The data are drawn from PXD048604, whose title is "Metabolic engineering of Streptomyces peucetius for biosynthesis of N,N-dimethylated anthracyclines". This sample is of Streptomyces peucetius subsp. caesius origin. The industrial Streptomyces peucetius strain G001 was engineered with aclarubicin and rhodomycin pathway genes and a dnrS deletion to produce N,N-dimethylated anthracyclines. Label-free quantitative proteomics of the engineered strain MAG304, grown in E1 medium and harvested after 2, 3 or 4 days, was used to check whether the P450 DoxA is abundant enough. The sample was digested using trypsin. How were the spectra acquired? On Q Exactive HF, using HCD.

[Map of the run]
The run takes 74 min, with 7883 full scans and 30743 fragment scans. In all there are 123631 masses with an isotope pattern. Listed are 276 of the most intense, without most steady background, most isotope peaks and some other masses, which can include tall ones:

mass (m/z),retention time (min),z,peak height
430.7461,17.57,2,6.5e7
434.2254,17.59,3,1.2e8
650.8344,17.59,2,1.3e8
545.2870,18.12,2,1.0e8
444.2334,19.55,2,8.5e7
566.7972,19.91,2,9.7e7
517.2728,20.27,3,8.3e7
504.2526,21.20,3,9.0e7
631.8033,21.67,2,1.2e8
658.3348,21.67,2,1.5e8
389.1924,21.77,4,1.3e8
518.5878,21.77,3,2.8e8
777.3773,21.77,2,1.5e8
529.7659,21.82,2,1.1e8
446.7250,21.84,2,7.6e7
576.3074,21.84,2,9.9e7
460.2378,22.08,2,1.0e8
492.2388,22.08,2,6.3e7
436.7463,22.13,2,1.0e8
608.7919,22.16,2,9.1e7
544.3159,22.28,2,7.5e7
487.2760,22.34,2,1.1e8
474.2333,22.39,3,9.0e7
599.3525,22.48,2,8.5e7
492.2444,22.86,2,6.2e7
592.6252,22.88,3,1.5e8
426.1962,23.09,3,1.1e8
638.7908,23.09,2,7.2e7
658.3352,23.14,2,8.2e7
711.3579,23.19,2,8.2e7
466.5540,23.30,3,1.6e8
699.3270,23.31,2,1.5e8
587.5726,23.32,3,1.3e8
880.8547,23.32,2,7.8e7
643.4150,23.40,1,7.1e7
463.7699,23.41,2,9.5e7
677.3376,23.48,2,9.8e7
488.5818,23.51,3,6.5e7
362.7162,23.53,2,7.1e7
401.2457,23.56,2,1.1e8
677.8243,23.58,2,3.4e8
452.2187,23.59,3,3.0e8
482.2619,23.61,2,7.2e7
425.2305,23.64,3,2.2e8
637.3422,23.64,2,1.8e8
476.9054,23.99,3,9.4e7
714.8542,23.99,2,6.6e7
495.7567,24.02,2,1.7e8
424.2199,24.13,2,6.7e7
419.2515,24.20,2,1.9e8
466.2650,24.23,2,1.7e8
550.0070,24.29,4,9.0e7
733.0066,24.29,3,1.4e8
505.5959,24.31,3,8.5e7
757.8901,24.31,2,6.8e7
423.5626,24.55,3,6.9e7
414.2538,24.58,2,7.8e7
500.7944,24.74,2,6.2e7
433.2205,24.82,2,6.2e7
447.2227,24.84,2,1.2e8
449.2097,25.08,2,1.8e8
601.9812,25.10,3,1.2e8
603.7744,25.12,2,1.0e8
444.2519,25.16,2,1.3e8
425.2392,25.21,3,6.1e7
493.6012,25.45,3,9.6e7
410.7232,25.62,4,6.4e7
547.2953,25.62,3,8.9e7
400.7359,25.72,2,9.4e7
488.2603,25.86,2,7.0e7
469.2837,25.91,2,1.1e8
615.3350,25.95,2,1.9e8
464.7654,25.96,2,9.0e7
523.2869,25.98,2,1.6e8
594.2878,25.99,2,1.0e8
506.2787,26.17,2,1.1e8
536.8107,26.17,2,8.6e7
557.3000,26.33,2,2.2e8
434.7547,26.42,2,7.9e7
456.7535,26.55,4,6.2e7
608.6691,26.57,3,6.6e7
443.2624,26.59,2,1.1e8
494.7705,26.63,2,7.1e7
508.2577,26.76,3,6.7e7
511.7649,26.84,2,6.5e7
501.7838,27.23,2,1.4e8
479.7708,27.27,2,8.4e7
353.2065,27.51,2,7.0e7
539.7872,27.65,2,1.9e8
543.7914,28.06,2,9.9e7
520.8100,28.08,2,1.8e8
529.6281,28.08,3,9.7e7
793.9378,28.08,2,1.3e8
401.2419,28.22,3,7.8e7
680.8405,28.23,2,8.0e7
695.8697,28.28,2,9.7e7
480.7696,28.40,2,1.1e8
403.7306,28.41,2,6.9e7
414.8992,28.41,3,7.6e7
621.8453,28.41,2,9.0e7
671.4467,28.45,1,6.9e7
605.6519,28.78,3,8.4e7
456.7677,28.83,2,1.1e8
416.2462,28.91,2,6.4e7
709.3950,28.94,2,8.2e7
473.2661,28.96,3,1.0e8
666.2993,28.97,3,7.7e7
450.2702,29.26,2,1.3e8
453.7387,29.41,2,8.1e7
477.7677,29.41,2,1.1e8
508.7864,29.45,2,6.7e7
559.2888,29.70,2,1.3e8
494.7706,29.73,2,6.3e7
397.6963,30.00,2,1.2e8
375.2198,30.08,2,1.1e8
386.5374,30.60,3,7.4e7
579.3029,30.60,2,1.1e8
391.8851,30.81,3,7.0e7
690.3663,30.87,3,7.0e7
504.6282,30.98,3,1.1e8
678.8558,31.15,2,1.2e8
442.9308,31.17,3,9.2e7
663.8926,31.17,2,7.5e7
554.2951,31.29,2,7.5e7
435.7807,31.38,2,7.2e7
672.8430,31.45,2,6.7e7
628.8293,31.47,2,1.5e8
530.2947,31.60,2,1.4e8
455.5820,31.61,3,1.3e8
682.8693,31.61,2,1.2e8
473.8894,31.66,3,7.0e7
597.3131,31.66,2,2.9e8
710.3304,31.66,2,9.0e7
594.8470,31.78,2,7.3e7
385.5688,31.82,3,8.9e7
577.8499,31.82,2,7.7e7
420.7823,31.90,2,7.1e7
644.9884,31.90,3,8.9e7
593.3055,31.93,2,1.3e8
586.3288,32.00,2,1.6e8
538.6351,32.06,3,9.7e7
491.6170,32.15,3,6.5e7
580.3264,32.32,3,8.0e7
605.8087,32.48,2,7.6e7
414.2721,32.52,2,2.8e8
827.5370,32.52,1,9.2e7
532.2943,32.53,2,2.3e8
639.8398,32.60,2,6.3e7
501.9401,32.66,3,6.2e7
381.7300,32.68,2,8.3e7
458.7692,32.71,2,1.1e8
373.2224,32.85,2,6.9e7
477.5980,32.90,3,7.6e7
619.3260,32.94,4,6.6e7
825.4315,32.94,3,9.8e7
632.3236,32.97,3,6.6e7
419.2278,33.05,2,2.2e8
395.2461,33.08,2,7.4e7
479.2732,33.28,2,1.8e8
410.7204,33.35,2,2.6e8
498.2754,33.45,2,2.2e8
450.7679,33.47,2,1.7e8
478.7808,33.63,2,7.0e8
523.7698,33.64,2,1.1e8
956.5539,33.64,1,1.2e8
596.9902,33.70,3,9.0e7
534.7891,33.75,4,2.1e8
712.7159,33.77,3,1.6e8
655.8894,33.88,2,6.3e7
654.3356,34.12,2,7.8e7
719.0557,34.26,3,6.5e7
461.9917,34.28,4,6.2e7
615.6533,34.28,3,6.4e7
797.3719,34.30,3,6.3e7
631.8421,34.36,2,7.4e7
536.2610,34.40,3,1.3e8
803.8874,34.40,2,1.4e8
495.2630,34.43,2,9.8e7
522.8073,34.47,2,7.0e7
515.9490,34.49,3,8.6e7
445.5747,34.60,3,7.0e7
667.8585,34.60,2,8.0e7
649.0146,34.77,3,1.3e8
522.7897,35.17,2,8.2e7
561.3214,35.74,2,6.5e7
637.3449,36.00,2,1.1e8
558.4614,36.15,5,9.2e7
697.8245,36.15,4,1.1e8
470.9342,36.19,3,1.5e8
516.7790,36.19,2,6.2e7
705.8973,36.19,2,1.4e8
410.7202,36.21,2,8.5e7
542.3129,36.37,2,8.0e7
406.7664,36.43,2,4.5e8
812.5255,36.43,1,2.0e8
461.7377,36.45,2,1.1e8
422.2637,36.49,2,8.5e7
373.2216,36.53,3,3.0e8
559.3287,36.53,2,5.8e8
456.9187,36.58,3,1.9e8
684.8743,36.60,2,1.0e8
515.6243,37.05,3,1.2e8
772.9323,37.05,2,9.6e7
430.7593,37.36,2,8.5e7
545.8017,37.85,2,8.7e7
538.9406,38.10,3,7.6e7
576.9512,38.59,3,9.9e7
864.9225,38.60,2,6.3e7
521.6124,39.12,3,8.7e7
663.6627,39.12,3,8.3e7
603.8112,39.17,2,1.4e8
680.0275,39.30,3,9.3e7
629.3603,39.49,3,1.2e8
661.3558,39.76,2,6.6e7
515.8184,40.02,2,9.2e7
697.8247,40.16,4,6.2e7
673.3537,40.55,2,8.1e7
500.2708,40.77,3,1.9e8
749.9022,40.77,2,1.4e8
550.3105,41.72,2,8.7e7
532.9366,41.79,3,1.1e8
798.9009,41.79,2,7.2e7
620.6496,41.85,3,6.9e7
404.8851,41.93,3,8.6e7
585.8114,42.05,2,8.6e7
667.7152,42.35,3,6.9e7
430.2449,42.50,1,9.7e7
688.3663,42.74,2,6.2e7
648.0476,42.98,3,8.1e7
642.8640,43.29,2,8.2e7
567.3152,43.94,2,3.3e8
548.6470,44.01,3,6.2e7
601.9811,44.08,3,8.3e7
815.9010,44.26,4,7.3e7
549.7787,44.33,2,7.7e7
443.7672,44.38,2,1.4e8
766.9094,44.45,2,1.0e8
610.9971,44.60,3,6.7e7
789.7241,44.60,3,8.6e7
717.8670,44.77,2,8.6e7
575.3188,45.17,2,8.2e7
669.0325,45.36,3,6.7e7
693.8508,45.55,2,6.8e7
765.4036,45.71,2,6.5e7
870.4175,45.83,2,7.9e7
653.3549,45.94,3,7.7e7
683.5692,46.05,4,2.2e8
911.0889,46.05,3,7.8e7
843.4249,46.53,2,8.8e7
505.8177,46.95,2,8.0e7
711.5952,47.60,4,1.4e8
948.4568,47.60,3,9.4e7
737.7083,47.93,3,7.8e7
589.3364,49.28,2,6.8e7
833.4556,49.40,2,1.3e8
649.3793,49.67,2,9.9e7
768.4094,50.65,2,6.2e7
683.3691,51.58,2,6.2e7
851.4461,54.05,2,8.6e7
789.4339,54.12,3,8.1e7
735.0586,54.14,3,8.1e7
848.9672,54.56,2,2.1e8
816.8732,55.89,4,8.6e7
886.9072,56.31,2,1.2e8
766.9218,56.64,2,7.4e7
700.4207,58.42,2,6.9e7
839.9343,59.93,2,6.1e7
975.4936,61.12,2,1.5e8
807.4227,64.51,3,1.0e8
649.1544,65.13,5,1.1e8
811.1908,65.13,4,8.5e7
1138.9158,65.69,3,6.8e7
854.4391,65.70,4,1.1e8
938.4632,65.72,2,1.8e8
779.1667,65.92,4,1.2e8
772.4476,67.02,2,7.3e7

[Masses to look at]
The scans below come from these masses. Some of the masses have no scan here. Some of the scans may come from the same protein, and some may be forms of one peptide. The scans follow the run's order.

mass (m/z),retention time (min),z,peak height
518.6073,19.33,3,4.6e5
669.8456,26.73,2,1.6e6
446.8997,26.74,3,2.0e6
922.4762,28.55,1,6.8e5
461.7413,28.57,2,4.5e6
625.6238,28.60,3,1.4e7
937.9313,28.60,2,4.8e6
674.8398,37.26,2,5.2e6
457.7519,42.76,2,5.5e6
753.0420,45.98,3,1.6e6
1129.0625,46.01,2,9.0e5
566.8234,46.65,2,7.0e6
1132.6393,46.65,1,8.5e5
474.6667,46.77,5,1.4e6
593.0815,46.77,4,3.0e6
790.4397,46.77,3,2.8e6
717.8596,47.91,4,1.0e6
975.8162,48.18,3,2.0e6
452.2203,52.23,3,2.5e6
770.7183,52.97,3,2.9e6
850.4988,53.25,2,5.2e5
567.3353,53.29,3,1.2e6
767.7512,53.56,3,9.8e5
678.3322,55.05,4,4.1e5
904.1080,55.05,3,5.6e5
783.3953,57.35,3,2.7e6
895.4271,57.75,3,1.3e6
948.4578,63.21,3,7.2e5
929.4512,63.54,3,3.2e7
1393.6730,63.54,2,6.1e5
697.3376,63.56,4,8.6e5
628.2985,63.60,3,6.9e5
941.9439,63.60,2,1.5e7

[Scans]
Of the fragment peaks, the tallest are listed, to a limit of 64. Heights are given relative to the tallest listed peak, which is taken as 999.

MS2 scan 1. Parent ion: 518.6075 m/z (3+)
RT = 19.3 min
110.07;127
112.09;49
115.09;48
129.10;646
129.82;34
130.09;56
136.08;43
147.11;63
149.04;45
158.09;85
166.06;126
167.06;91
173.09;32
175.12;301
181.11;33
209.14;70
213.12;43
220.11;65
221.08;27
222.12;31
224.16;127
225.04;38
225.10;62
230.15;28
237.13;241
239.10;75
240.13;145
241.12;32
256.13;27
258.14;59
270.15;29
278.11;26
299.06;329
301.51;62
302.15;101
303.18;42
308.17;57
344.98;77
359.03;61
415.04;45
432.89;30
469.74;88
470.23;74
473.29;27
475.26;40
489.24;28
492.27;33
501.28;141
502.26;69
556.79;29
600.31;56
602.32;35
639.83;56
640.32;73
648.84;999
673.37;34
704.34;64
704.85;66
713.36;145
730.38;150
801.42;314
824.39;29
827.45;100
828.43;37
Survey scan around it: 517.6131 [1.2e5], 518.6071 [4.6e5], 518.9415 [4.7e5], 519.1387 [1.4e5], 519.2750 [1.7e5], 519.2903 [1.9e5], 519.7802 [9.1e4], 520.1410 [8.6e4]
Putative peptide: KEPSERPGAENLAR
How sure: high, 99%
Identified fragments: 112.09 = Imm-R-NH3, 158.09 = y1-NH3, 175.12 = y1, 230.15 = a2, 240.13 = b2-H2O, 241.12 = b2-NH3, 258.14 = b2, 432.89 = y12+++, 470.23 = int PSER, 473.29 = y4, 492.27 = y9++, 556.79 = y10++, 600.31 = y11++, 602.32 = y5, 639.83 = y12-H2O++, 640.32 = y12-NH3++, 648.84 = y12++, 673.37 = y6, 704.34 = y13-H2O++, 704.85 = y13-NH3++, 713.36 = y13++, 730.38 = y7, 827.45 = y8

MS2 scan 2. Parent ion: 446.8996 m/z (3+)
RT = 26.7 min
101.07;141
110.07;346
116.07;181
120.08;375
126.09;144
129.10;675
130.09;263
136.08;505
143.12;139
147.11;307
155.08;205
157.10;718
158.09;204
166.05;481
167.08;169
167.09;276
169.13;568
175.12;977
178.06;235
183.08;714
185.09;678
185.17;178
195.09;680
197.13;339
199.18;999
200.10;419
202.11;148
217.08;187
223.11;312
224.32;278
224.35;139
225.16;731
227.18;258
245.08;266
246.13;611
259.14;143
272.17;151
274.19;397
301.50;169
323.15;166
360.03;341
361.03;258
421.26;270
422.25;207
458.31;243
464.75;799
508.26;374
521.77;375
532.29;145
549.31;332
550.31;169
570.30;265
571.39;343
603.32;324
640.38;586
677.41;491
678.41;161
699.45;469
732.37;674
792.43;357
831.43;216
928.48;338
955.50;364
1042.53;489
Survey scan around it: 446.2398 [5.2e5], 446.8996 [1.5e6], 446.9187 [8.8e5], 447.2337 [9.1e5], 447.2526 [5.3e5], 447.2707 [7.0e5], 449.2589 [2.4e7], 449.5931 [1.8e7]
Putative peptide: AQPSYDKQFVR
How sure: high, 99%
Source protein: Phosphoribosylaminoimidazole-succinocarboxamide synthase (purC, A0ABY6I7Y2)
Identified fragments: 101.07 = Imm-Q, 120.08 = Imm-F, 136.08 = Imm-Y, 158.09 = y1-NH3, 175.12 = y1, 183.08 = b2-NH3, 200.10 = b2, 274.19 = y2, 421.26 = y3, 521.77 = y8++, 532.29 = y4-NH3, 549.31 = y4, 570.30 = y9++, 677.41 = y5, 792.43 = y6, 955.50 = y7, 1042.53 = y8
Looks chimeric with: ILPSPVEGKENR (3+, m/z 446.92): 227.18 = b2, 603.32 = y5, 732.37 = y6, 831.43 = y7, 928.48 = y8

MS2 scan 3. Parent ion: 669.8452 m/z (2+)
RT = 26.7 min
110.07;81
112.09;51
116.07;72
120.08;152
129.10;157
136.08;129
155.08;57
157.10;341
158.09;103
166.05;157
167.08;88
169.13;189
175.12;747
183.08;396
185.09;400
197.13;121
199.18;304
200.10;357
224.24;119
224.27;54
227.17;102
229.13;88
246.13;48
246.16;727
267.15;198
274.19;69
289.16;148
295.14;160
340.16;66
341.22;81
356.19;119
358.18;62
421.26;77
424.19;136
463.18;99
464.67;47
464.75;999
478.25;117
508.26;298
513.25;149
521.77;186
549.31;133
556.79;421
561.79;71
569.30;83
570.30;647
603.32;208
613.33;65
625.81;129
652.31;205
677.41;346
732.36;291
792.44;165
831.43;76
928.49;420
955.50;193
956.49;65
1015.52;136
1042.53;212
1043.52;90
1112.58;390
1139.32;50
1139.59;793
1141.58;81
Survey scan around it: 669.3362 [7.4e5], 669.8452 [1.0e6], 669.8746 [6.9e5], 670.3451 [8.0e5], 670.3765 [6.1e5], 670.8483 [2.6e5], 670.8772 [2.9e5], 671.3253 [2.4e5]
The same neutral mass as scan 2, in a different charge state and at about the same time. Recurring here: that scan's y3, y4, y5, y6, y7, y8, y8++ and y9++.
Putative peptide: AQPSYDKQFVR
How sure: high, 99%
Source protein: Phosphoribosylaminoimidazole-succinocarboxamide synthase (purC, A0ABY6I7Y2)
Identified fragments: 112.09 = Imm-R-NH3, 120.08 = Imm-F, 136.08 = Imm-Y, 158.09 = y1-NH3, 175.12 = y1, 183.08 = b2-NH3, 200.10 = b2, 274.19 = y2, 421.26 = y3, 463.18 = int PSYD, 478.25 = y7++, 513.25 = y8-NH3++, 521.77 = y8++, 549.31 = y4, 561.79 = y9-NH3++, 570.30 = y9++, 625.81 = y10-NH3++, 677.41 = y5, 792.44 = y6, 955.50 = y7, 1042.53 = y8, 1139.59 = y9
Looks chimeric with: ILPSPVEGKENR (2+, m/z 669.88): 227.17 = b2, 289.16 = y2, 603.32 = y5, 732.36 = y6, 928.49 = y8, 1015.52 = y9, 1112.58 = y10

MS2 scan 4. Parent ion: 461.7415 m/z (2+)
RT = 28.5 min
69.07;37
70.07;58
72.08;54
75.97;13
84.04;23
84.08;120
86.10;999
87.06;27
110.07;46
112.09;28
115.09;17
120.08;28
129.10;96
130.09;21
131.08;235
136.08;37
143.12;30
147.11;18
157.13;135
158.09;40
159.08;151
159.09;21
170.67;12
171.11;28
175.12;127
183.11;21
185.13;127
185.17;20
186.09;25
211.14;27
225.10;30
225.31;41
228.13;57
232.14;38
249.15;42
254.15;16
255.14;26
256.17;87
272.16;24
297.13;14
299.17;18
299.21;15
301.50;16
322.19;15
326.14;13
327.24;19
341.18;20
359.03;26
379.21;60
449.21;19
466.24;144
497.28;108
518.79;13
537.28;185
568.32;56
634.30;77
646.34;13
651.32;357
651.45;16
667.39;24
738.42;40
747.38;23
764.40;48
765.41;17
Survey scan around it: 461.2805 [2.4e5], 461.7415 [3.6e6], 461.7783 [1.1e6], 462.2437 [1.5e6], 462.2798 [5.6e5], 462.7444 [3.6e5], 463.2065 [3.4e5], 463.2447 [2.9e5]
Putative peptide: SAINASGFR
How sure: high, 99%
Source protein: Cold-shock protein (OGH68_21120, A0ABY6ICN0)
Identified fragments: 86.10 = Imm-L/I, 87.06 = Imm-N, 112.09 = Imm-R-NH3, 120.08 = Imm-F, 131.08 = a2, 157.13 = int AI-CO, 158.09 = y1-NH3, 159.08 = b2, 175.12 = y1, 185.13 = int AI, 186.09 = int NA, 228.13 = int IN, 254.15 = b3-H2O, 272.16 = b3, 299.17 = int AIN, 322.19 = y2, 379.21 = y3, 449.21 = y4-NH3, 466.24 = y4, 537.28 = y5, 634.30 = y6-NH3, 651.32 = y6, 747.38 = y7-NH3, 764.40 = y7

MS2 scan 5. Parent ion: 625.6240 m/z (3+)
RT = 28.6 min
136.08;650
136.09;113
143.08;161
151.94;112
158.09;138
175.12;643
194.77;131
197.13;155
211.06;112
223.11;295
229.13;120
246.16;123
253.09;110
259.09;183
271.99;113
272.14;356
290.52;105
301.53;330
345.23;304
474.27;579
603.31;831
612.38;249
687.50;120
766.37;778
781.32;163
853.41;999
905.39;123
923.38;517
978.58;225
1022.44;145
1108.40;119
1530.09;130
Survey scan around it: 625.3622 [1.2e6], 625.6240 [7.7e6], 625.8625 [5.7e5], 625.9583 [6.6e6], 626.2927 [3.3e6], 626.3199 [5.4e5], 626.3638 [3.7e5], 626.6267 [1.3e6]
Putative peptide: AAVGEHDENVSYEEVAR
How sure: high, 99%
Source protein: Phosphoribosylaminoimidazole-succinocarboxamide synthase (purC, A0ABY6I7Y2)
Identified fragments: 136.08 = Imm-Y, 143.08 = b2, 158.09 = y1-NH3, 175.12 = y1, 229.13 = y2-NH3, 246.16 = y2, 253.09 = int HD, 259.09 = int EE, 345.23 = y3, 474.27 = y4, 603.31 = y5, 766.37 = y6, 853.41 = y7, 905.39 = b9-H2O, 923.38 = b9, 1022.44 = b10

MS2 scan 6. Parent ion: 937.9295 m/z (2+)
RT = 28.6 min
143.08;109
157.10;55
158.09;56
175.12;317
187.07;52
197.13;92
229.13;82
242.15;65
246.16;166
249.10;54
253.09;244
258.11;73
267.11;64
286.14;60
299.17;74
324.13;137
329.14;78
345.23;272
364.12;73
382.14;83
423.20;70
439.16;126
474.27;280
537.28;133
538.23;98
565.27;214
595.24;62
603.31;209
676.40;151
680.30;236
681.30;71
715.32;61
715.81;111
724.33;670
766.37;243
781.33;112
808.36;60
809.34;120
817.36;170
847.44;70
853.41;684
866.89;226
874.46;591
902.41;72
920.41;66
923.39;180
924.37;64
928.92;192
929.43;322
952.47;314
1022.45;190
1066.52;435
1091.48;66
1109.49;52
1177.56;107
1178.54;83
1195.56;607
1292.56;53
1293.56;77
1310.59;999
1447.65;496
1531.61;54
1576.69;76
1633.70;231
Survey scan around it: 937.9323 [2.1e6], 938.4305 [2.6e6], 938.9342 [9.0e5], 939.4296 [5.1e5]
Same neutral mass as scan 5, at another charge and at about the same time. Recurring here: scan 5's b10, y1, y2, y3, y4, y5, y6 and y7.
Putative peptide: AAVGEHDENVSYEEVAR
How sure: high, 99%
Source protein: Phosphoribosylaminoimidazole-succinocarboxamide synthase (purC, A0ABY6I7Y2)
Identified fragments: 143.08 = b2, 157.10 = int VG, 158.09 = y1-NH3, 175.12 = y1, 187.07 = int GE, 229.13 = y2-NH3, 242.15 = b3, 246.16 = y2, 249.10 = int EH-H2O, 253.09 = int HD, 267.11 = int EH, 286.14 = int VGE, 299.17 = b4, 324.13 = int GEH, 345.23 = y3, 364.12 = int EHD-H2O, 382.14 = int EHD, 423.20 = int VGEH, 439.16 = int GEHD, 474.27 = y4, 537.28 = a6, 565.27 = b6, 603.31 = y5, 680.30 = b7, 715.32 = y12-H2O++, 715.81 = y12-NH3++, 724.33 = y12++, 766.37 = y6, 808.36 = y14-H2O++, 809.34 = b8, 817.36 = y14++, 853.41 = y7, 866.89 = y15++, 902.41 = y16++, 923.39 = b9, 928.92 = precursor-H2O++, 929.43 = precursor-NH3++, 952.47 = y8, 1022.45 = b10, 1066.52 = y9, 1091.48 = b11-H2O, 1109.49 = b11, 1177.56 = y10-H2O, 1178.54 = y10-NH3, 1195.56 = y10, 1293.56 = y11-NH3, 1310.59 = y11, 1447.65 = y12, 1576.69 = y13, 1633.70 = y14

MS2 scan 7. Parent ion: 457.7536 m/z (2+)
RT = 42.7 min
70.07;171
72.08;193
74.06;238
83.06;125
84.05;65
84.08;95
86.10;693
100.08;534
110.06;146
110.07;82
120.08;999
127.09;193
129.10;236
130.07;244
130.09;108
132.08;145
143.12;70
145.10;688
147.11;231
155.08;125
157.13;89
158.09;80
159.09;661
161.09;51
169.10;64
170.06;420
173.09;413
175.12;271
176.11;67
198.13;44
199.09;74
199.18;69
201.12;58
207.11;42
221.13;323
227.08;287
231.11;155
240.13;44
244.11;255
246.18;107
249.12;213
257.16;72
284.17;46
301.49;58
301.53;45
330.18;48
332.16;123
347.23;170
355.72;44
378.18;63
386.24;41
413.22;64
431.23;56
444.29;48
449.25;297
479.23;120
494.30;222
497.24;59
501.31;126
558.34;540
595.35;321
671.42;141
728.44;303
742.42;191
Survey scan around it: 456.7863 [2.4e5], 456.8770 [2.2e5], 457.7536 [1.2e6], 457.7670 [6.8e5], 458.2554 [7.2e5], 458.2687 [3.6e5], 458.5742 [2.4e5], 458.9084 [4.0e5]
Putative peptide: ATFTFTVK
How sure: high, 99%
Identified fragments: 72.08 = Imm-V, 74.06 = Imm-T, 84.08 = Imm-K-NH3, 120.08 = Imm-F, 129.10 = y1-H2O, 130.09 = y1-NH3, 145.10 = a2, 147.11 = y1, 155.08 = b2-H2O, 173.09 = b2, 246.18 = y2, 347.23 = y3, 494.30 = y4, 497.24 = int TFTF, 595.35 = y5, 742.42 = y6

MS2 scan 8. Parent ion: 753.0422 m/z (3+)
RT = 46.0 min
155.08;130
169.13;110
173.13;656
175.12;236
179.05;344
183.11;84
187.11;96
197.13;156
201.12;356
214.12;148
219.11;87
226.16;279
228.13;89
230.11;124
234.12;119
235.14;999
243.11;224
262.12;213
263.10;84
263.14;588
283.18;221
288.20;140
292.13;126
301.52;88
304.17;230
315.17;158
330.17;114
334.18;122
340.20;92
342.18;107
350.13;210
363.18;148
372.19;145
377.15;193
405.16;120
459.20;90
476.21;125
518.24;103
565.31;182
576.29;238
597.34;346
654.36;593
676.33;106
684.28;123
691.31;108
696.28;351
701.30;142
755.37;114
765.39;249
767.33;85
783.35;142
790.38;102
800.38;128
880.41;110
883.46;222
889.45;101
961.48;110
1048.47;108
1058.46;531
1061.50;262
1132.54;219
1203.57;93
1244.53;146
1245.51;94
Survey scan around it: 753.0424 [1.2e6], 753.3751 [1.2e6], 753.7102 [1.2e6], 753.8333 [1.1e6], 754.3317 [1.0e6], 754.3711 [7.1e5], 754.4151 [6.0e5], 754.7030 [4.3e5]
Putative peptide: SLEENQVVNFDVTQGPKGPQA
How sure: fairly high, 90%
Source protein: Cold-shock protein (OGH68_21120, A0ABY6ICN0)
Identified fragments: 173.13 = a2, 183.11 = b2-H2O, 201.12 = b2, 283.18 = int GPK, 315.17 = y3, 330.17 = b3, 340.20 = int GPKG, 372.19 = y4, 377.15 = int NFD, 476.21 = int VNFD, 597.34 = y6, 654.36 = y7, 684.28 = b6-NH3, 765.39 = y8-NH3, 783.35 = b7-NH3, 800.38 = b7, 883.46 = y9

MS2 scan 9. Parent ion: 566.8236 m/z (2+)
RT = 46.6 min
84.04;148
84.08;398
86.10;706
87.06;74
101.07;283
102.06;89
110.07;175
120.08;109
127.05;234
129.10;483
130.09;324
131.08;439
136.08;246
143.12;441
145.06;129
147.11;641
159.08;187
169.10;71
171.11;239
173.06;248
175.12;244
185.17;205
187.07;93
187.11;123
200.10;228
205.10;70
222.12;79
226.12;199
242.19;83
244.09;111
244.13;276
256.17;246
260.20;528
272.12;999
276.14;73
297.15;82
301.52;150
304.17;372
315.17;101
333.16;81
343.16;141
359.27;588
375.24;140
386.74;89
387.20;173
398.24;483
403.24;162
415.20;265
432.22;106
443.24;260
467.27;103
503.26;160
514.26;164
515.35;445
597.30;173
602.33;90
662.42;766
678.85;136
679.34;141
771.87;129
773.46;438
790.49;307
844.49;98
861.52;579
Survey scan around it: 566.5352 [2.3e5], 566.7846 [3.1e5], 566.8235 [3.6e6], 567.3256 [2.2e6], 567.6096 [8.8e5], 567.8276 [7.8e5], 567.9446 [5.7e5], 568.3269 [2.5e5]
Putative peptide: GDVAQFGVVLK
How sure: high, 99%
Identified fragments: 84.04 = Imm-Q-NH3, 84.08 = Imm-K-NH3, 86.10 = Imm-L/I, 101.07 = Imm-Q, 120.08 = Imm-F, 129.10 = y1-H2O, 130.09 = y1-NH3, 143.12 = int VA-CO, 145.06 = a2, 147.11 = y1, 171.11 = int VA, 173.06 = b2, 200.10 = int AQ, 205.10 = int FG, 242.19 = y2-H2O, 244.13 = a3, 256.17 = int GVV, 260.20 = y2, 272.12 = b3, 276.14 = int QF, 304.17 = int FGV, 315.17 = a4, 333.16 = int QFG, 343.16 = b4, 359.27 = y3, 403.24 = int FGVV, 432.22 = int QFGV, 515.35 = y5, 662.42 = y6, 773.46 = y7-NH3, 790.49 = y7, 844.49 = y8-NH3, 861.52 = y8

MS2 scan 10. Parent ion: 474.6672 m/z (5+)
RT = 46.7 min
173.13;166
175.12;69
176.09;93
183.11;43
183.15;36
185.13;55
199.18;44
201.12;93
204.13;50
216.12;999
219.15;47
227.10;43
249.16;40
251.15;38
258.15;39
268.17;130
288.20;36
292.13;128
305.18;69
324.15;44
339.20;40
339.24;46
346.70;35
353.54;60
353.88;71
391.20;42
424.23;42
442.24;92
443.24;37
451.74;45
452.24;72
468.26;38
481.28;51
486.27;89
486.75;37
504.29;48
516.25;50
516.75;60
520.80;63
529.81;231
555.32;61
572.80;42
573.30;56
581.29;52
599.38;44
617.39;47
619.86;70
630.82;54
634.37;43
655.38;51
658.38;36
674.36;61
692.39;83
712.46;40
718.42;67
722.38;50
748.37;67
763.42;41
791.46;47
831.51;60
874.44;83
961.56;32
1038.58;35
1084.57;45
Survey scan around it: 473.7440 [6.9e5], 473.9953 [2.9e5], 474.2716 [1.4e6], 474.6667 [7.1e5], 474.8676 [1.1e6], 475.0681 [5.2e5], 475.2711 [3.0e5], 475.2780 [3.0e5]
Putative peptide: SGFVEKPEPLQVPGLVHLHTGK
How sure: high, 99%
Source protein: Phosphoribosylaminoimidazole-succinocarboxamide synthase (purC, A0ABY6I7Y2)
Identified fragments: 204.13 = y2, 268.17 = int PGL, 292.13 = b3, 305.18 = y3, 324.15 = int PEP, 339.20 = int PLQ, 346.70 = y6++, 353.54 = y10+++, 353.88 = y10+++ M+1, 391.20 = b4, 424.23 = y4-H2O, 442.24 = y4, 481.28 = y9++, 520.80 = y10-H2O++, 529.81 = y10++, 555.32 = y5, 634.37 = y12-H2O++, 692.39 = y6, 791.46 = y7, 874.44 = b8, 961.56 = y9, 1084.57 = b10

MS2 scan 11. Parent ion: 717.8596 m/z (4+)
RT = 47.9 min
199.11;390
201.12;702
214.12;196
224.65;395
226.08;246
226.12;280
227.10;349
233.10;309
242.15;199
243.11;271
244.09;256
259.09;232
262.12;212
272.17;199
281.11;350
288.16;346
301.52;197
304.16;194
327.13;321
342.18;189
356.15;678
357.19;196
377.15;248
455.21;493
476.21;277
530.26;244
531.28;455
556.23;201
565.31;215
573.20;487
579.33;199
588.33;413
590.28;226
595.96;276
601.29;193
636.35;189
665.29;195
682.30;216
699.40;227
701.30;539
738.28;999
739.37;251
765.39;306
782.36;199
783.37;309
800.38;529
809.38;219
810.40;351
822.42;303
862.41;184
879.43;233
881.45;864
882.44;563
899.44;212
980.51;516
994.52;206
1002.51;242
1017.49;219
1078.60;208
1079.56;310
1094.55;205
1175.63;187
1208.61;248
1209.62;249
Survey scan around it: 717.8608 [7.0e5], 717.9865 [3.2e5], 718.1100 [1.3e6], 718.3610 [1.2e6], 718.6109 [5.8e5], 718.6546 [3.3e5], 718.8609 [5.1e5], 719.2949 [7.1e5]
Compared with scan 8, the neutral mass is about 611.30 Da heavier. Shared peaks include scan 8's b2 and b7. Shifted by that mass: that scan's y6 to 1208.61 (y12 here).
Putative peptide: SLEENQVVNFDVTQGPKGPQAENVTPA
How sure: low, 60%
Runners-up: anything else - low, 40%
Source protein: Cold-shock protein (OGH68_21120, A0ABY6ICN0), if the peptide is right
Identified fragments: 201.12 = b2, 288.16 = y3, 342.18 = int NQV, 377.15 = int NFD, 476.21 = int VNFD, 556.23 = b5-NH3, 579.33 = int PKGPQA, 701.30 = b6, 739.37 = y15-NH3++, 782.36 = b7-H2O, 783.37 = b7-NH3, 800.38 = b7, 881.45 = b8-H2O, 899.44 = b8, 1094.55 = y11-NH3, 1208.61 = y12, 1209.62 = y12 M+1

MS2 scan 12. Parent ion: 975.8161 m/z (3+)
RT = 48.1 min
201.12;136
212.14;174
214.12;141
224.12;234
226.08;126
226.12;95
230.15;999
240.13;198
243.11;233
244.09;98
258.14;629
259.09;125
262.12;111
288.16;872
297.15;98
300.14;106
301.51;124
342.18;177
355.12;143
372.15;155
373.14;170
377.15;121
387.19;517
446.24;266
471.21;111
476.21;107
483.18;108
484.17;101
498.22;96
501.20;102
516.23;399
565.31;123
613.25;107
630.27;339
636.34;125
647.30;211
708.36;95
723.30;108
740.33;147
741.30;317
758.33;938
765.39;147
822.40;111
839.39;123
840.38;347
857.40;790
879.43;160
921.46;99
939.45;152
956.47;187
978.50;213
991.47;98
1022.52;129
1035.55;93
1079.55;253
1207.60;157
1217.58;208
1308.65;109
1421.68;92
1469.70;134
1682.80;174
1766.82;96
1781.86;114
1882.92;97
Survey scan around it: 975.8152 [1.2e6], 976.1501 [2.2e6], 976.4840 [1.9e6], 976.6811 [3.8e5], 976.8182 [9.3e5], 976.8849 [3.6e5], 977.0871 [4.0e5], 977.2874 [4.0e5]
Putative peptide: [Carbamidomethyl]-SLEENQVVNFDVTQGPKGPQAENVTPA
How sure: low, 40%
Runners-up: anything else - low, 60%
Source protein: Cold-shock protein (OGH68_21120, A0ABY6ICN0), if the peptide is right
Identified fragments: 201.12 = int VT, 214.12 = int VN, 226.08 = int EN-H2O, 226.12 = int PQ, 230.15 = a2, 240.13 = b2-H2O, 243.11 = int NQ, 244.09 = int EN, 258.14 = b2, 259.09 = int EE, 262.12 = int NF, 288.16 = y3, 297.15 = int PQA, 342.18 = int NQV, 355.12 = int EEN-H2O, 372.15 = int ENQ, 373.14 = int EEN, 377.15 = int NFD, 387.19 = b3, 476.21 = int VNFD, 498.22 = b4-H2O, 501.20 = int EENQ, 516.23 = b4, 613.25 = b5-NH3, 630.27 = b5, 740.33 = b6-H2O, 741.30 = b6-NH3, 758.33 = b6, 839.39 = b7-H2O, 840.38 = b7-NH3, 857.40 = b7, 939.45 = b8-NH3, 956.47 = b8, 1217.58 = b10

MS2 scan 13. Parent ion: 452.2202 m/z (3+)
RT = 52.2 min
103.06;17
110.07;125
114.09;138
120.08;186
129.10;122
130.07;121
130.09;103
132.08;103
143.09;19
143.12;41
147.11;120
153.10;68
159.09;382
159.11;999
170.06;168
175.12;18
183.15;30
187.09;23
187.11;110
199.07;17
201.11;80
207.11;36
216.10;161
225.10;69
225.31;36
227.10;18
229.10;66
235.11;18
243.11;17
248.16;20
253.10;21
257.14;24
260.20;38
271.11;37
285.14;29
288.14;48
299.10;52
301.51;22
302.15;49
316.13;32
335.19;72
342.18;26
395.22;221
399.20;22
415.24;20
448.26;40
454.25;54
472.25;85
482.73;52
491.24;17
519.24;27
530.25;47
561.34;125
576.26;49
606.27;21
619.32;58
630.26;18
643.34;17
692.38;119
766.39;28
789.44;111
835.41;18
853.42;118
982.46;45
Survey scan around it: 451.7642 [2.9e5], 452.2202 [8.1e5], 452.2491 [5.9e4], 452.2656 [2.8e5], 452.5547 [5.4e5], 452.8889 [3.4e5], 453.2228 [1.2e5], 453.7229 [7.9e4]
Putative peptide: SVWESFFHSTK
How sure: high, 99%
Identified fragments: 110.07 = Imm-H, 120.08 = Imm-F, 129.10 = y1-H2O, 130.09 = y1-NH3, 147.11 = y1, 159.09 = y3-H2O++, 159.11 = a2, 187.11 = b2, 207.11 = int SF-CO, 235.11 = int SF, 248.16 = y2, 257.14 = int FH-CO, 285.14 = int FH, 288.14 = int WE-CO, 316.13 = int WE, 335.19 = y3, 454.25 = y4-H2O, 472.25 = y4, 482.73 = y8-H2O++, 519.24 = int SFFH, 576.26 = y9-NH3++, 619.32 = y5, 766.39 = y6, 835.41 = y7-H2O, 853.42 = y7, 982.46 = y8
Looks chimeric with: IPMLGMIK (2+, m/z 451.76): 260.20 = y2, 342.18 = b3, 448.26 = y4, 561.34 = y5, 692.38 = y6

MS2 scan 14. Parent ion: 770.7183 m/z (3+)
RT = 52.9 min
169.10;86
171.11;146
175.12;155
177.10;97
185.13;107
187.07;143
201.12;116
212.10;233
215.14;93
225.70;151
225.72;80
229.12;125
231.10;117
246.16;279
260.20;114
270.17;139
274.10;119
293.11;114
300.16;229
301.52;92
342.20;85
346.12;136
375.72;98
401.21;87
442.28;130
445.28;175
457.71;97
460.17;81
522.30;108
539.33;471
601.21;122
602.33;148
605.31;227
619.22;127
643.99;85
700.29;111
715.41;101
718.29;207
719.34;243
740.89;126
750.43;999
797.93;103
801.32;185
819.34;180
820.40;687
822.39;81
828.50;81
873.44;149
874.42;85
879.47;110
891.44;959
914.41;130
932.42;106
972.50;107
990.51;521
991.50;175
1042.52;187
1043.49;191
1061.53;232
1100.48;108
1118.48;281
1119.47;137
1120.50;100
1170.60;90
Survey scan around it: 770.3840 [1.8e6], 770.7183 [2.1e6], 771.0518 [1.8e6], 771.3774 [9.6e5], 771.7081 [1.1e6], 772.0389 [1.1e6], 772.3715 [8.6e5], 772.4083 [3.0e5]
Putative peptide: VGSMVAYEGFVQYEPNPPAVR
How sure: fairly high, 90%
Identified fragments: 175.12 = y1, 270.17 = y5++, 375.72 = y7++, 442.28 = y4, 522.30 = y5-NH3, 539.33 = y5, 750.43 = y7, 879.47 = y8, 1042.52 = y9, 1170.60 = y10

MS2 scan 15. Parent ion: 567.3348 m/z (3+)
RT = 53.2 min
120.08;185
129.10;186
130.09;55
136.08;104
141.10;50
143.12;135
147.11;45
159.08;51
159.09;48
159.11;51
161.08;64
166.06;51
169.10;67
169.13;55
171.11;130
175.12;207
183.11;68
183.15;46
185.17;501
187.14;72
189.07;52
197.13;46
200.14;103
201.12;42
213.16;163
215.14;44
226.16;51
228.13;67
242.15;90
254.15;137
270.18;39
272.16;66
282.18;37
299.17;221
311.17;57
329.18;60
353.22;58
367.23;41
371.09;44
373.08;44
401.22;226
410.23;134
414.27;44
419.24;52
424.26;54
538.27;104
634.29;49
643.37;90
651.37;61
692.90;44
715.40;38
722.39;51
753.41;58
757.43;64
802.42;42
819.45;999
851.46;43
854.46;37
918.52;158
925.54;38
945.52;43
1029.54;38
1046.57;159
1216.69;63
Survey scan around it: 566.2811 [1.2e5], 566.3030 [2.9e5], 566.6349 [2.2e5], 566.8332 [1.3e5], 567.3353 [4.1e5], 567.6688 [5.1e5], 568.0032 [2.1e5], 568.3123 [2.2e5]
Putative peptide: VLGTLGIQVPALHPER
How sure: high, 99%
Identified fragments: 141.10 = int PA-CO, 143.12 = int LG-CO, 159.08 = int GT, 169.10 = int PA, 169.13 = int VP-CO, 171.11 = int LG, 175.12 = y1, 185.17 = a2, 187.14 = int TL-CO, 197.13 = int VP, 200.14 = int QV-CO, 213.16 = b2, 215.14 = int TL, 228.13 = int QV, 242.15 = int IQ, 254.15 = int LGT-H2O, 270.18 = b3, 272.16 = int LGT, 282.18 = int PAL, 299.17 = int GIQ, 329.18 = int GTLG, 353.22 = b4-H2O, 401.22 = y3, 410.23 = y7++, 419.24 = int PALH, 538.27 = y4, 722.39 = y6, 802.42 = y7-NH3, 819.45 = y7, 918.52 = y8, 1029.54 = y9-NH3, 1046.57 = y9, 1216.69 = y11

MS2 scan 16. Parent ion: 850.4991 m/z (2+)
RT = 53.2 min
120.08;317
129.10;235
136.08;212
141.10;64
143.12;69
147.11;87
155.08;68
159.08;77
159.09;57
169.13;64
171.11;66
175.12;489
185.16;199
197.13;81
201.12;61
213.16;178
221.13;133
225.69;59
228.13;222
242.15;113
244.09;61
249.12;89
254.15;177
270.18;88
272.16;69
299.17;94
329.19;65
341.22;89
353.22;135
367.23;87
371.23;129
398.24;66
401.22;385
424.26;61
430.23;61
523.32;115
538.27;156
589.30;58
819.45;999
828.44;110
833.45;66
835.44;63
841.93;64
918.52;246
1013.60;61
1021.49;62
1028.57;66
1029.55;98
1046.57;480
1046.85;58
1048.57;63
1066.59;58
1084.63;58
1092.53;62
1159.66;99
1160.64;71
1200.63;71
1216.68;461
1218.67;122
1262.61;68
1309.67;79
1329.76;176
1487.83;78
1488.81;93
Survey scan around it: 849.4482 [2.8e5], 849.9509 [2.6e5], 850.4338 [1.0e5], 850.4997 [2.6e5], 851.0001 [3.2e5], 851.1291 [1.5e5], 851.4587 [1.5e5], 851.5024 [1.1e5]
The same neutral mass as scan 15, in a different charge state and at about the same time. The peaks in common include scan 15's b3, y1, y3, y4, y7, y8, y9 and y11.
Putative peptide: VLGTLGIQVPALHPER
How sure: high, 99%
Identified fragments: 143.12 = int LG-CO, 159.08 = int GT, 169.13 = int VP-CO, 171.11 = int LG, 175.12 = y1, 185.16 = a2, 197.13 = int VP, 213.16 = b2, 228.13 = int QV, 242.15 = int IQ, 254.15 = int LGT-H2O, 270.18 = b3, 272.16 = int LGT, 299.17 = int GIQ, 341.22 = int IQV, 353.22 = b4-H2O, 371.23 = b4, 398.24 = int GIQV, 401.22 = y3, 523.32 = b6-H2O, 538.27 = y4, 819.45 = y7, 918.52 = y8, 1028.57 = y9-H2O, 1029.55 = y9-NH3, 1046.57 = y9, 1159.66 = y10, 1216.68 = y11, 1329.76 = y12, 1487.83 = y14

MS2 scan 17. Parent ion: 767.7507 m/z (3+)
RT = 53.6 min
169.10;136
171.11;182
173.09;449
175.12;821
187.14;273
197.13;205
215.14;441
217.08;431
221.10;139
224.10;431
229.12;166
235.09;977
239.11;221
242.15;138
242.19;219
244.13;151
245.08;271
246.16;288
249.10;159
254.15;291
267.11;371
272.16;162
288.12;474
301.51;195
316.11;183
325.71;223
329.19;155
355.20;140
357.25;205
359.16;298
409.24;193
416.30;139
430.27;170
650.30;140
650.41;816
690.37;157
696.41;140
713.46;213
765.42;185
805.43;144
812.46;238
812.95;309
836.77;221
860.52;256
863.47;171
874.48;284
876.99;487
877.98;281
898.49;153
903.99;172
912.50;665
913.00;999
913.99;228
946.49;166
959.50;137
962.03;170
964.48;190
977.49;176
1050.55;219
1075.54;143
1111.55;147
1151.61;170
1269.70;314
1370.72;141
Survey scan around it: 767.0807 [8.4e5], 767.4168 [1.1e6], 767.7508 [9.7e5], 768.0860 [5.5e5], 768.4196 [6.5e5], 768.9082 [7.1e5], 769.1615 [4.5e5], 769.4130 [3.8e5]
Putative peptide: LKLDGYEIAFTGLDDPHIKR
How sure: fairly high, 90%
Source protein: Metallophosphoesterase (OGH68_19990, A0ABY6ICC9)
Identified fragments: 175.12 = y1, 242.19 = b2, 325.71 = y5++, 416.30 = y3, 650.41 = y5, 690.37 = b6, 765.42 = y6, 1050.55 = y9, 1151.61 = y10

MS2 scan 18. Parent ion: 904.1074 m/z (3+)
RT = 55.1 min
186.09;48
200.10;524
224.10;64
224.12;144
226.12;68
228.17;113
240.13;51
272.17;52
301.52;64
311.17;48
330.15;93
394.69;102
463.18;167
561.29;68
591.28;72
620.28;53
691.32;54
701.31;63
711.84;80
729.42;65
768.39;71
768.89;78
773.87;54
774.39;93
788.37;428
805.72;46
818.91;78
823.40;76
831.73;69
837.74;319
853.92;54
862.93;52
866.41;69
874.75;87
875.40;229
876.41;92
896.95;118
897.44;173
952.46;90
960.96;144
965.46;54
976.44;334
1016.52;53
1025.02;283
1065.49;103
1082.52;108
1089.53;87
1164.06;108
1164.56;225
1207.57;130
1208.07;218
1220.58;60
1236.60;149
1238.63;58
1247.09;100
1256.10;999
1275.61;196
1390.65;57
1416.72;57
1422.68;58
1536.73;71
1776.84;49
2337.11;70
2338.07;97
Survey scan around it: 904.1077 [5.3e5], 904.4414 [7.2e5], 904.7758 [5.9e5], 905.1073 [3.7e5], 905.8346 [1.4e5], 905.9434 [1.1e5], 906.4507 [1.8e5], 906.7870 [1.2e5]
Compared with scan 2, this peptide measures about 1371.62 Da heavier. Recurring here: that scan's b2. Moved by the same mass, divided by the ion's charge: scan 2's y8++ to 1207.57 (y20++ here), y9++ to 1256.10 (y21++ here).
Putative peptide: AQPSYDKQFVRDWLTSPASGWDR
How sure: high, 99%
Source protein: Phosphoribosylaminoimidazole-succinocarboxamide synthase (purC, A0ABY6I7Y2)
Identified fragments: 200.10 = b2, 226.12 = int QP, 394.69 = y7++, 463.18 = int PSYD, 591.28 = int PSYDK, 620.28 = y5, 691.32 = y6, 773.87 = y13++, 788.37 = y7, 823.40 = y14++, 837.74 = y21+++, 875.40 = y8, 896.95 = y15++, 952.46 = y16-NH3++, 960.96 = y16++, 976.44 = y9, 1016.52 = y17-NH3++, 1025.02 = y17++, 1065.49 = b9, 1082.52 = y18++, 1089.53 = y10, 1164.06 = y19++, 1164.56 = b10, 1207.57 = y20++, 1208.07 = y20++ M+1, 1247.09 = y21-H2O++, 1256.10 = y21++, 1275.61 = y11, 1390.65 = y12

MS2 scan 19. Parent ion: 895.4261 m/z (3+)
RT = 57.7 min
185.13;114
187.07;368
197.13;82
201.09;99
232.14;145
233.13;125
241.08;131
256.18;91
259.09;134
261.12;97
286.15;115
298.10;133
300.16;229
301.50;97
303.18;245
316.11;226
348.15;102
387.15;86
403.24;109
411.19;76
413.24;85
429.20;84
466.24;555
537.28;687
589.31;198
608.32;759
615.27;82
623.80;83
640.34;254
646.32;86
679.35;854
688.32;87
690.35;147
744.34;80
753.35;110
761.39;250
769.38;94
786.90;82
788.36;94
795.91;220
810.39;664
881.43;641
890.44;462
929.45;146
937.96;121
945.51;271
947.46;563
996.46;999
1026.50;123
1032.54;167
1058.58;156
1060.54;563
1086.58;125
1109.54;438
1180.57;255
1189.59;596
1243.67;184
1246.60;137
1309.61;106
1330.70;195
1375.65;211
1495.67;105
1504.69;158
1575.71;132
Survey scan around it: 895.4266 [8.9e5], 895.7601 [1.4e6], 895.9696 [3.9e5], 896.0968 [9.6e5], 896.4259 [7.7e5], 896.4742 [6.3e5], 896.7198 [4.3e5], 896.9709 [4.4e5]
Putative peptide: RVFGETAEGLEGEEALDAMAAAYQR
How sure: high, 99%
Identified fragments: 185.13 = int AL, 187.07 = int GE, 201.09 = int AE, 241.08 = int EE-H2O, 256.18 = b2, 259.09 = int EE, 286.15 = y2-NH3, 298.10 = int EGE-H2O, 300.16 = int EGL, 303.18 = y2, 316.11 = int EGE, 387.15 = int GEEA, 403.24 = b3, 429.20 = int EGLE, 466.24 = y3, 537.28 = y4, 589.31 = b5, 608.32 = y5, 623.80 = b12++, 646.32 = y12-H2O++, 679.35 = y6, 688.32 = b13++, 690.35 = b6, 744.34 = b14-NH3++, 761.39 = b7, 788.36 = b15++, 810.39 = y7, 881.43 = y8, 890.44 = b8, 929.45 = b9-H2O, 937.96 = b18++, 947.46 = b9, 996.46 = y9, 1060.54 = b10, 1109.54 = y10, 1180.57 = y11, 1189.59 = b11, 1246.60 = b12, 1309.61 = y12, 1375.65 = b13, 1495.67 = y14, 1504.69 = b14, 1575.71 = b15

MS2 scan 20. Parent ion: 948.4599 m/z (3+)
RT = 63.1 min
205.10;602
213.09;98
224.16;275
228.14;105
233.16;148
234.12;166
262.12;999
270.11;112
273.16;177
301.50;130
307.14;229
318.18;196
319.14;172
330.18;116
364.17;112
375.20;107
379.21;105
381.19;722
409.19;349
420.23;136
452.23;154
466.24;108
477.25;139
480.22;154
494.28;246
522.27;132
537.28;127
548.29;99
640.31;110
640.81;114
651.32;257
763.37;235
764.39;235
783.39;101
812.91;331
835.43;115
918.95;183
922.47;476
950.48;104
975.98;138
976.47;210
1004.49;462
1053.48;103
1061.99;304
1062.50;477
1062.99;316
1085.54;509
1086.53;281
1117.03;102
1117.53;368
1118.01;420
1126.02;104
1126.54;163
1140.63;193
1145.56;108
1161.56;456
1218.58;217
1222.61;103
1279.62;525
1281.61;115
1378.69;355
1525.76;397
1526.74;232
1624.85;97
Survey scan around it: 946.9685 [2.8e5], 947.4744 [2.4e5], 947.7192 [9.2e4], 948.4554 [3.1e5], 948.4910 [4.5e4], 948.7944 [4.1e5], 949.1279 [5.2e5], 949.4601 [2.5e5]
Compared with scan 4, this peptide measures about 1920.89 Da heavier. Recurring here: that scan's y3, y4, y5 and y6.
Putative peptide: GFGFIAQDGGGPDVFVH[Carbamidomethyl]YSAINASGFR
How sure: fairly high, 90%
Source protein: Cold-shock protein (OGH68_21120, A0ABY6ICN0)
Identified fragments: 205.10 = b2, 213.09 = int PD, 228.14 = int IN, 234.12 = a3, 262.12 = b3, 270.11 = int GPD, 318.18 = int GFI, 379.21 = y3, 381.19 = a4, 409.19 = b4, 466.24 = y4, 494.28 = a5, 522.27 = b5, 537.28 = y5, 640.31 = y11++, 640.81 = y11++ M+1, 651.32 = y6, 763.37 = y13++, 812.91 = y14++, 835.43 = y8, 918.95 = y16++, 922.47 = y9, 975.98 = y18++, 1004.49 = y19++, 1053.48 = y20-NH3++, 1061.99 = y20++, 1062.50 = y20++ M+1, 1085.54 = y10, 1117.03 = y21-H2O++, 1117.53 = y21-NH3++, 1126.02 = y21++, 1161.56 = y22++, 1279.62 = y11, 1378.69 = y12, 1525.76 = y13, 1624.85 = y14

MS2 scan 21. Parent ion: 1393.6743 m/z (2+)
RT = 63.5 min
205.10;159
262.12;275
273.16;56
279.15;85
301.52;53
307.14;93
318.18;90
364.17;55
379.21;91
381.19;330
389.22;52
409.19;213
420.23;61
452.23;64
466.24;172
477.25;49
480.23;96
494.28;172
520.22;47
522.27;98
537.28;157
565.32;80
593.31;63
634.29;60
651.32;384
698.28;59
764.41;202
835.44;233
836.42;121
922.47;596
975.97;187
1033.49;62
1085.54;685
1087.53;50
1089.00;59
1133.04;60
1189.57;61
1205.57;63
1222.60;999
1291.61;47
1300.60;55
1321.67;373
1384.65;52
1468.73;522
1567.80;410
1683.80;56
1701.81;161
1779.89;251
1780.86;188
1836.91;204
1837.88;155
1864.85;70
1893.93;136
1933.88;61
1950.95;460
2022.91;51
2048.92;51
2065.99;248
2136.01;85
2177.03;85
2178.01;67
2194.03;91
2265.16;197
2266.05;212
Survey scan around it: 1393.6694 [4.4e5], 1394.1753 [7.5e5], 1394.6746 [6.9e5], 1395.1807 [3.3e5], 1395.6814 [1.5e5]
Against scan 20, the neutral mass is about 57.02 Da lighter. Recurring here: that scan's b5, y3, y4, y5, y6, y8, y9 and y10. Shifted by that mass, divided by the ion's charge: that scan's y11 to 1222.60, y12 to 1321.67, y13 to 1468.73, y14 to 1567.80, y19++ to 975.97.
Putative peptide: GFGFIAQDGGGPDVFVHYSAINASGFR
How sure: high, 99%
Source protein: Cold-shock protein (OGH68_21120, A0ABY6ICN0)
Identified fragments: 205.10 = b2, 262.12 = b3, 318.18 = int GFI, 379.21 = y3, 381.19 = a4, 389.22 = int GFIA, 409.19 = b4, 466.24 = y4, 494.28 = a5, 522.27 = b5, 537.28 = y5, 565.32 = a6, 593.31 = b6, 634.29 = y6-NH3, 651.32 = y6, 764.41 = y7, 835.44 = y8, 922.47 = y9, 975.97 = y19++, 1033.49 = y20++, 1085.54 = y10, 1089.00 = y21-NH3++, 1133.04 = y22++, 1189.57 = y23++, 1205.57 = y11-NH3, 1222.60 = y11, 1291.61 = y25++, 1300.60 = b14-H2O, 1321.67 = y12, 1384.65 = precursor-H2O++, 1468.73 = y13, 1567.80 = y14, 1683.80 = b17-H2O, 1701.81 = b17, 1779.89 = y16, 1836.91 = y17, 1864.85 = b18, 1893.93 = y18, 1933.88 = b19-H2O, 1950.95 = y19, 2065.99 = y20, 2136.01 = b21, 2194.03 = y21

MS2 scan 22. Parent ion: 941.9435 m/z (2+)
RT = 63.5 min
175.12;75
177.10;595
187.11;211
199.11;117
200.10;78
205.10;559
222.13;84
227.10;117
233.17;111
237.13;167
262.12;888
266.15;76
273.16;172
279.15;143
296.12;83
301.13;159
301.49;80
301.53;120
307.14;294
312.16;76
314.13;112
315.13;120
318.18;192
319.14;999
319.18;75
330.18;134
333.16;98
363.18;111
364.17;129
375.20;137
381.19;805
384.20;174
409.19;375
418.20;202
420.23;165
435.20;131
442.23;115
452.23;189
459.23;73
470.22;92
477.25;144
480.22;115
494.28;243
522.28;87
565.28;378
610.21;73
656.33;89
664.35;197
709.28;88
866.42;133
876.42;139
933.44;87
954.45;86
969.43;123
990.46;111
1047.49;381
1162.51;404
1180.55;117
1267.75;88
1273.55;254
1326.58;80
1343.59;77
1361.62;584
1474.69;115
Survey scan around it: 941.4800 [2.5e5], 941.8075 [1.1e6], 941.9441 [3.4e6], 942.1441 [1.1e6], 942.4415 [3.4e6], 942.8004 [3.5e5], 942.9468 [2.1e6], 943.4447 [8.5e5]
Compared with scan 21, the neutral mass is about 903.46 Da lighter. Shared peaks include scan 21's b2, b3, b4 and b5. Shifted by that mass: scan 21's y11 to 319.14 (y2 here), y12 to 418.20 (y3 here), y13 to 565.28 (y4 here), y14 to 664.35 (y5 here), y16 to 876.42 (y7 here).
Putative peptide: GFGFIAQDGGGPDVFVHY
How sure: high, 99%
Source protein: Cold-shock protein (OGH68_21120, A0ABY6ICN0)
Identified fragments: 177.10 = a2, 200.10 = int AQ, 205.10 = b2, 237.13 = int VH, 262.12 = b3, 301.13 = y2-H2O, 312.16 = int PDV, 315.13 = int AQD, 318.18 = int GFI, 319.14 = y2, 381.19 = a4, 384.20 = int FVH, 409.19 = b4, 418.20 = y3, 494.28 = a5, 522.28 = b5, 565.28 = y4, 664.35 = y5, 876.42 = y7, 933.44 = y8, 990.46 = y9, 1047.49 = y10, 1162.51 = y11, 1273.55 = y12-NH3, 1343.59 = y13-H2O, 1361.62 = y13, 1474.69 = y14

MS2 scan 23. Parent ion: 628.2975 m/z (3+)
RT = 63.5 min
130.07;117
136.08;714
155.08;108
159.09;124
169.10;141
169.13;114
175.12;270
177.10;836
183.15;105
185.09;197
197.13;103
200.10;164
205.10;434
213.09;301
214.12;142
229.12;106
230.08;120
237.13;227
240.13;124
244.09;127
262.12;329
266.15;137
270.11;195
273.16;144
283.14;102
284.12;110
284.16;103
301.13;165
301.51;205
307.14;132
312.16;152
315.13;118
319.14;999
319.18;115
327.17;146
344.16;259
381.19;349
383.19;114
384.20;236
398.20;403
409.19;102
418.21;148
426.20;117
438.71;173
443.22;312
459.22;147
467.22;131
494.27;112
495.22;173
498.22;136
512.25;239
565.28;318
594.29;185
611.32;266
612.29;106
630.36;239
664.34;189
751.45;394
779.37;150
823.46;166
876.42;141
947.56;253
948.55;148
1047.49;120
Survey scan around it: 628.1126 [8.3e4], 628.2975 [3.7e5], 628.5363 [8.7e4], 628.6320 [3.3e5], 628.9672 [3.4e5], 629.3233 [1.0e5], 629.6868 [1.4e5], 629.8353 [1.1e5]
The same neutral mass as scan 22, at another charge and at about the same time. Recurring here: scan 22's b3, b4, y2, y3, y4, y5, y7 and y10.
Putative peptide: GFGFIAQDGGGPDVFVHY
How sure: high, 99%
Source protein: Cold-shock protein (OGH68_21120, A0ABY6ICN0)
Identified fragments: 136.08 = Imm-Y, 177.10 = a2, 205.10 = b2, 230.08 = int DGG, 262.12 = b3, 270.11 = int GPD, 283.14 = y4++, 301.13 = y2-H2O, 312.16 = int PDV, 315.13 = int AQD, 319.14 = y2, 381.19 = y6-H2O++, 384.20 = int FVH, 409.19 = b4, 418.21 = y3, 438.71 = y7++, 459.22 = int PDVF, 467.22 = y8++, 565.28 = y4, 664.34 = y5, 779.37 = y6, 876.42 = y7, 1047.49 = y10

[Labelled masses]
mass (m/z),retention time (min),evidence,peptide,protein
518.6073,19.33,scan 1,KEPSERPGAENLAR,-
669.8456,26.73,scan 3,AQPSYDKQFVR,purC
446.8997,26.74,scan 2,AQPSYDKQFVR,purC
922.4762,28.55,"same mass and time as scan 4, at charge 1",SAINASGFR,Cold-shock protein (A0ABY6ICN0)
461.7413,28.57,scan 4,SAINASGFR,Cold-shock protein (A0ABY6ICN0)
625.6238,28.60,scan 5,AAVGEHDENVSYEEVAR,purC
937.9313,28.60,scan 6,AAVGEHDENVSYEEVAR,purC
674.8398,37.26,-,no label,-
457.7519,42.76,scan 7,ATFTFTVK,-
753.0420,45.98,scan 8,SLEENQVVNFDVTQGPKGPQA,Cold-shock protein (A0ABY6ICN0)
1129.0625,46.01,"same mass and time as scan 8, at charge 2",SLEENQVVNFDVTQGPKGPQA,Cold-shock protein (A0ABY6ICN0)
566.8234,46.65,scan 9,GDVAQFGVVLK,-
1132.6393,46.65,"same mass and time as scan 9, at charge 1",GDVAQFGVVLK,-
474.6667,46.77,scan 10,SGFVEKPEPLQVPGLVHLHTGK,purC
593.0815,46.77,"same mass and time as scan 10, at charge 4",SGFVEKPEPLQVPGLVHLHTGK,purC
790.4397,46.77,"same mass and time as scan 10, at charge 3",SGFVEKPEPLQVPGLVHLHTGK,purC
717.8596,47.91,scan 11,SLEENQVVNFDVTQGPKGPQAENVTPA (uncertain),"Cold-shock protein (A0ABY6ICN0), if the peptide is right"
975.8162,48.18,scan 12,[Carbamidomethyl]-SLEENQVVNFDVTQGPKGPQAENVTPA (only a guess),"Cold-shock protein (A0ABY6ICN0), if the peptide is right"
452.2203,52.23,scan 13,SVWESFFHSTK,-
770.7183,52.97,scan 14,VGSMVAYEGFVQYEPNPPAVR,-
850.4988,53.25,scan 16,VLGTLGIQVPALHPER,-
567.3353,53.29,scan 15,VLGTLGIQVPALHPER,-
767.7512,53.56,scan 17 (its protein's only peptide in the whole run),LKLDGYEIAFTGLDDPHIKR,Metallophosphoesterase (A0ABY6ICC9) (rests on one peptide)
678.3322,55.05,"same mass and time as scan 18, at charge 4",AQPSYDKQFVRDWLTSPASGWDR,purC
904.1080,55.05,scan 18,AQPSYDKQFVRDWLTSPASGWDR,purC
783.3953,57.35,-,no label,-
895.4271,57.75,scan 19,RVFGETAEGLEGEEALDAMAAAYQR,-
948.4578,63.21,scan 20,GFGFIAQDGGGPDVFVH[Carbamidomethyl]YSAINASGFR,Cold-shock protein (A0ABY6ICN0)
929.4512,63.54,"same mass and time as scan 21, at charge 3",GFGFIAQDGGGPDVFVHYSAINASGFR,Cold-shock protein (A0ABY6ICN0)
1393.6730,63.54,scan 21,GFGFIAQDGGGPDVFVHYSAINASGFR,Cold-shock protein (A0ABY6ICN0)
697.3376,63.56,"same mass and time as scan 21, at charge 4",GFGFIAQDGGGPDVFVHYSAINASGFR,Cold-shock protein (A0ABY6ICN0)
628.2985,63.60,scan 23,GFGFIAQDGGGPDVFVHY,Cold-shock protein (A0ABY6ICN0)
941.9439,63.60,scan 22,GFGFIAQDGGGPDVFVHY,Cold-shock protein (A0ABY6ICN0)

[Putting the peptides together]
- Scans 2, 3, 5, 6, 10 and 18: 4 peptides of Phosphoribosylaminoimidazole-succinocarboxamide synthase (purC, A0ABY6I7Y2). These scans cover residues 2-23, 156-172 and 243-265 of its 299 residues.
- Scans 4, 8, 20, 21, 22 and 23: 4 peptides of Cold-shock protein (OGH68_21120, A0ABY6ICN0). These scans cover residues 14-61 of its 67 residues. Scans 11 and 12 may belong here too.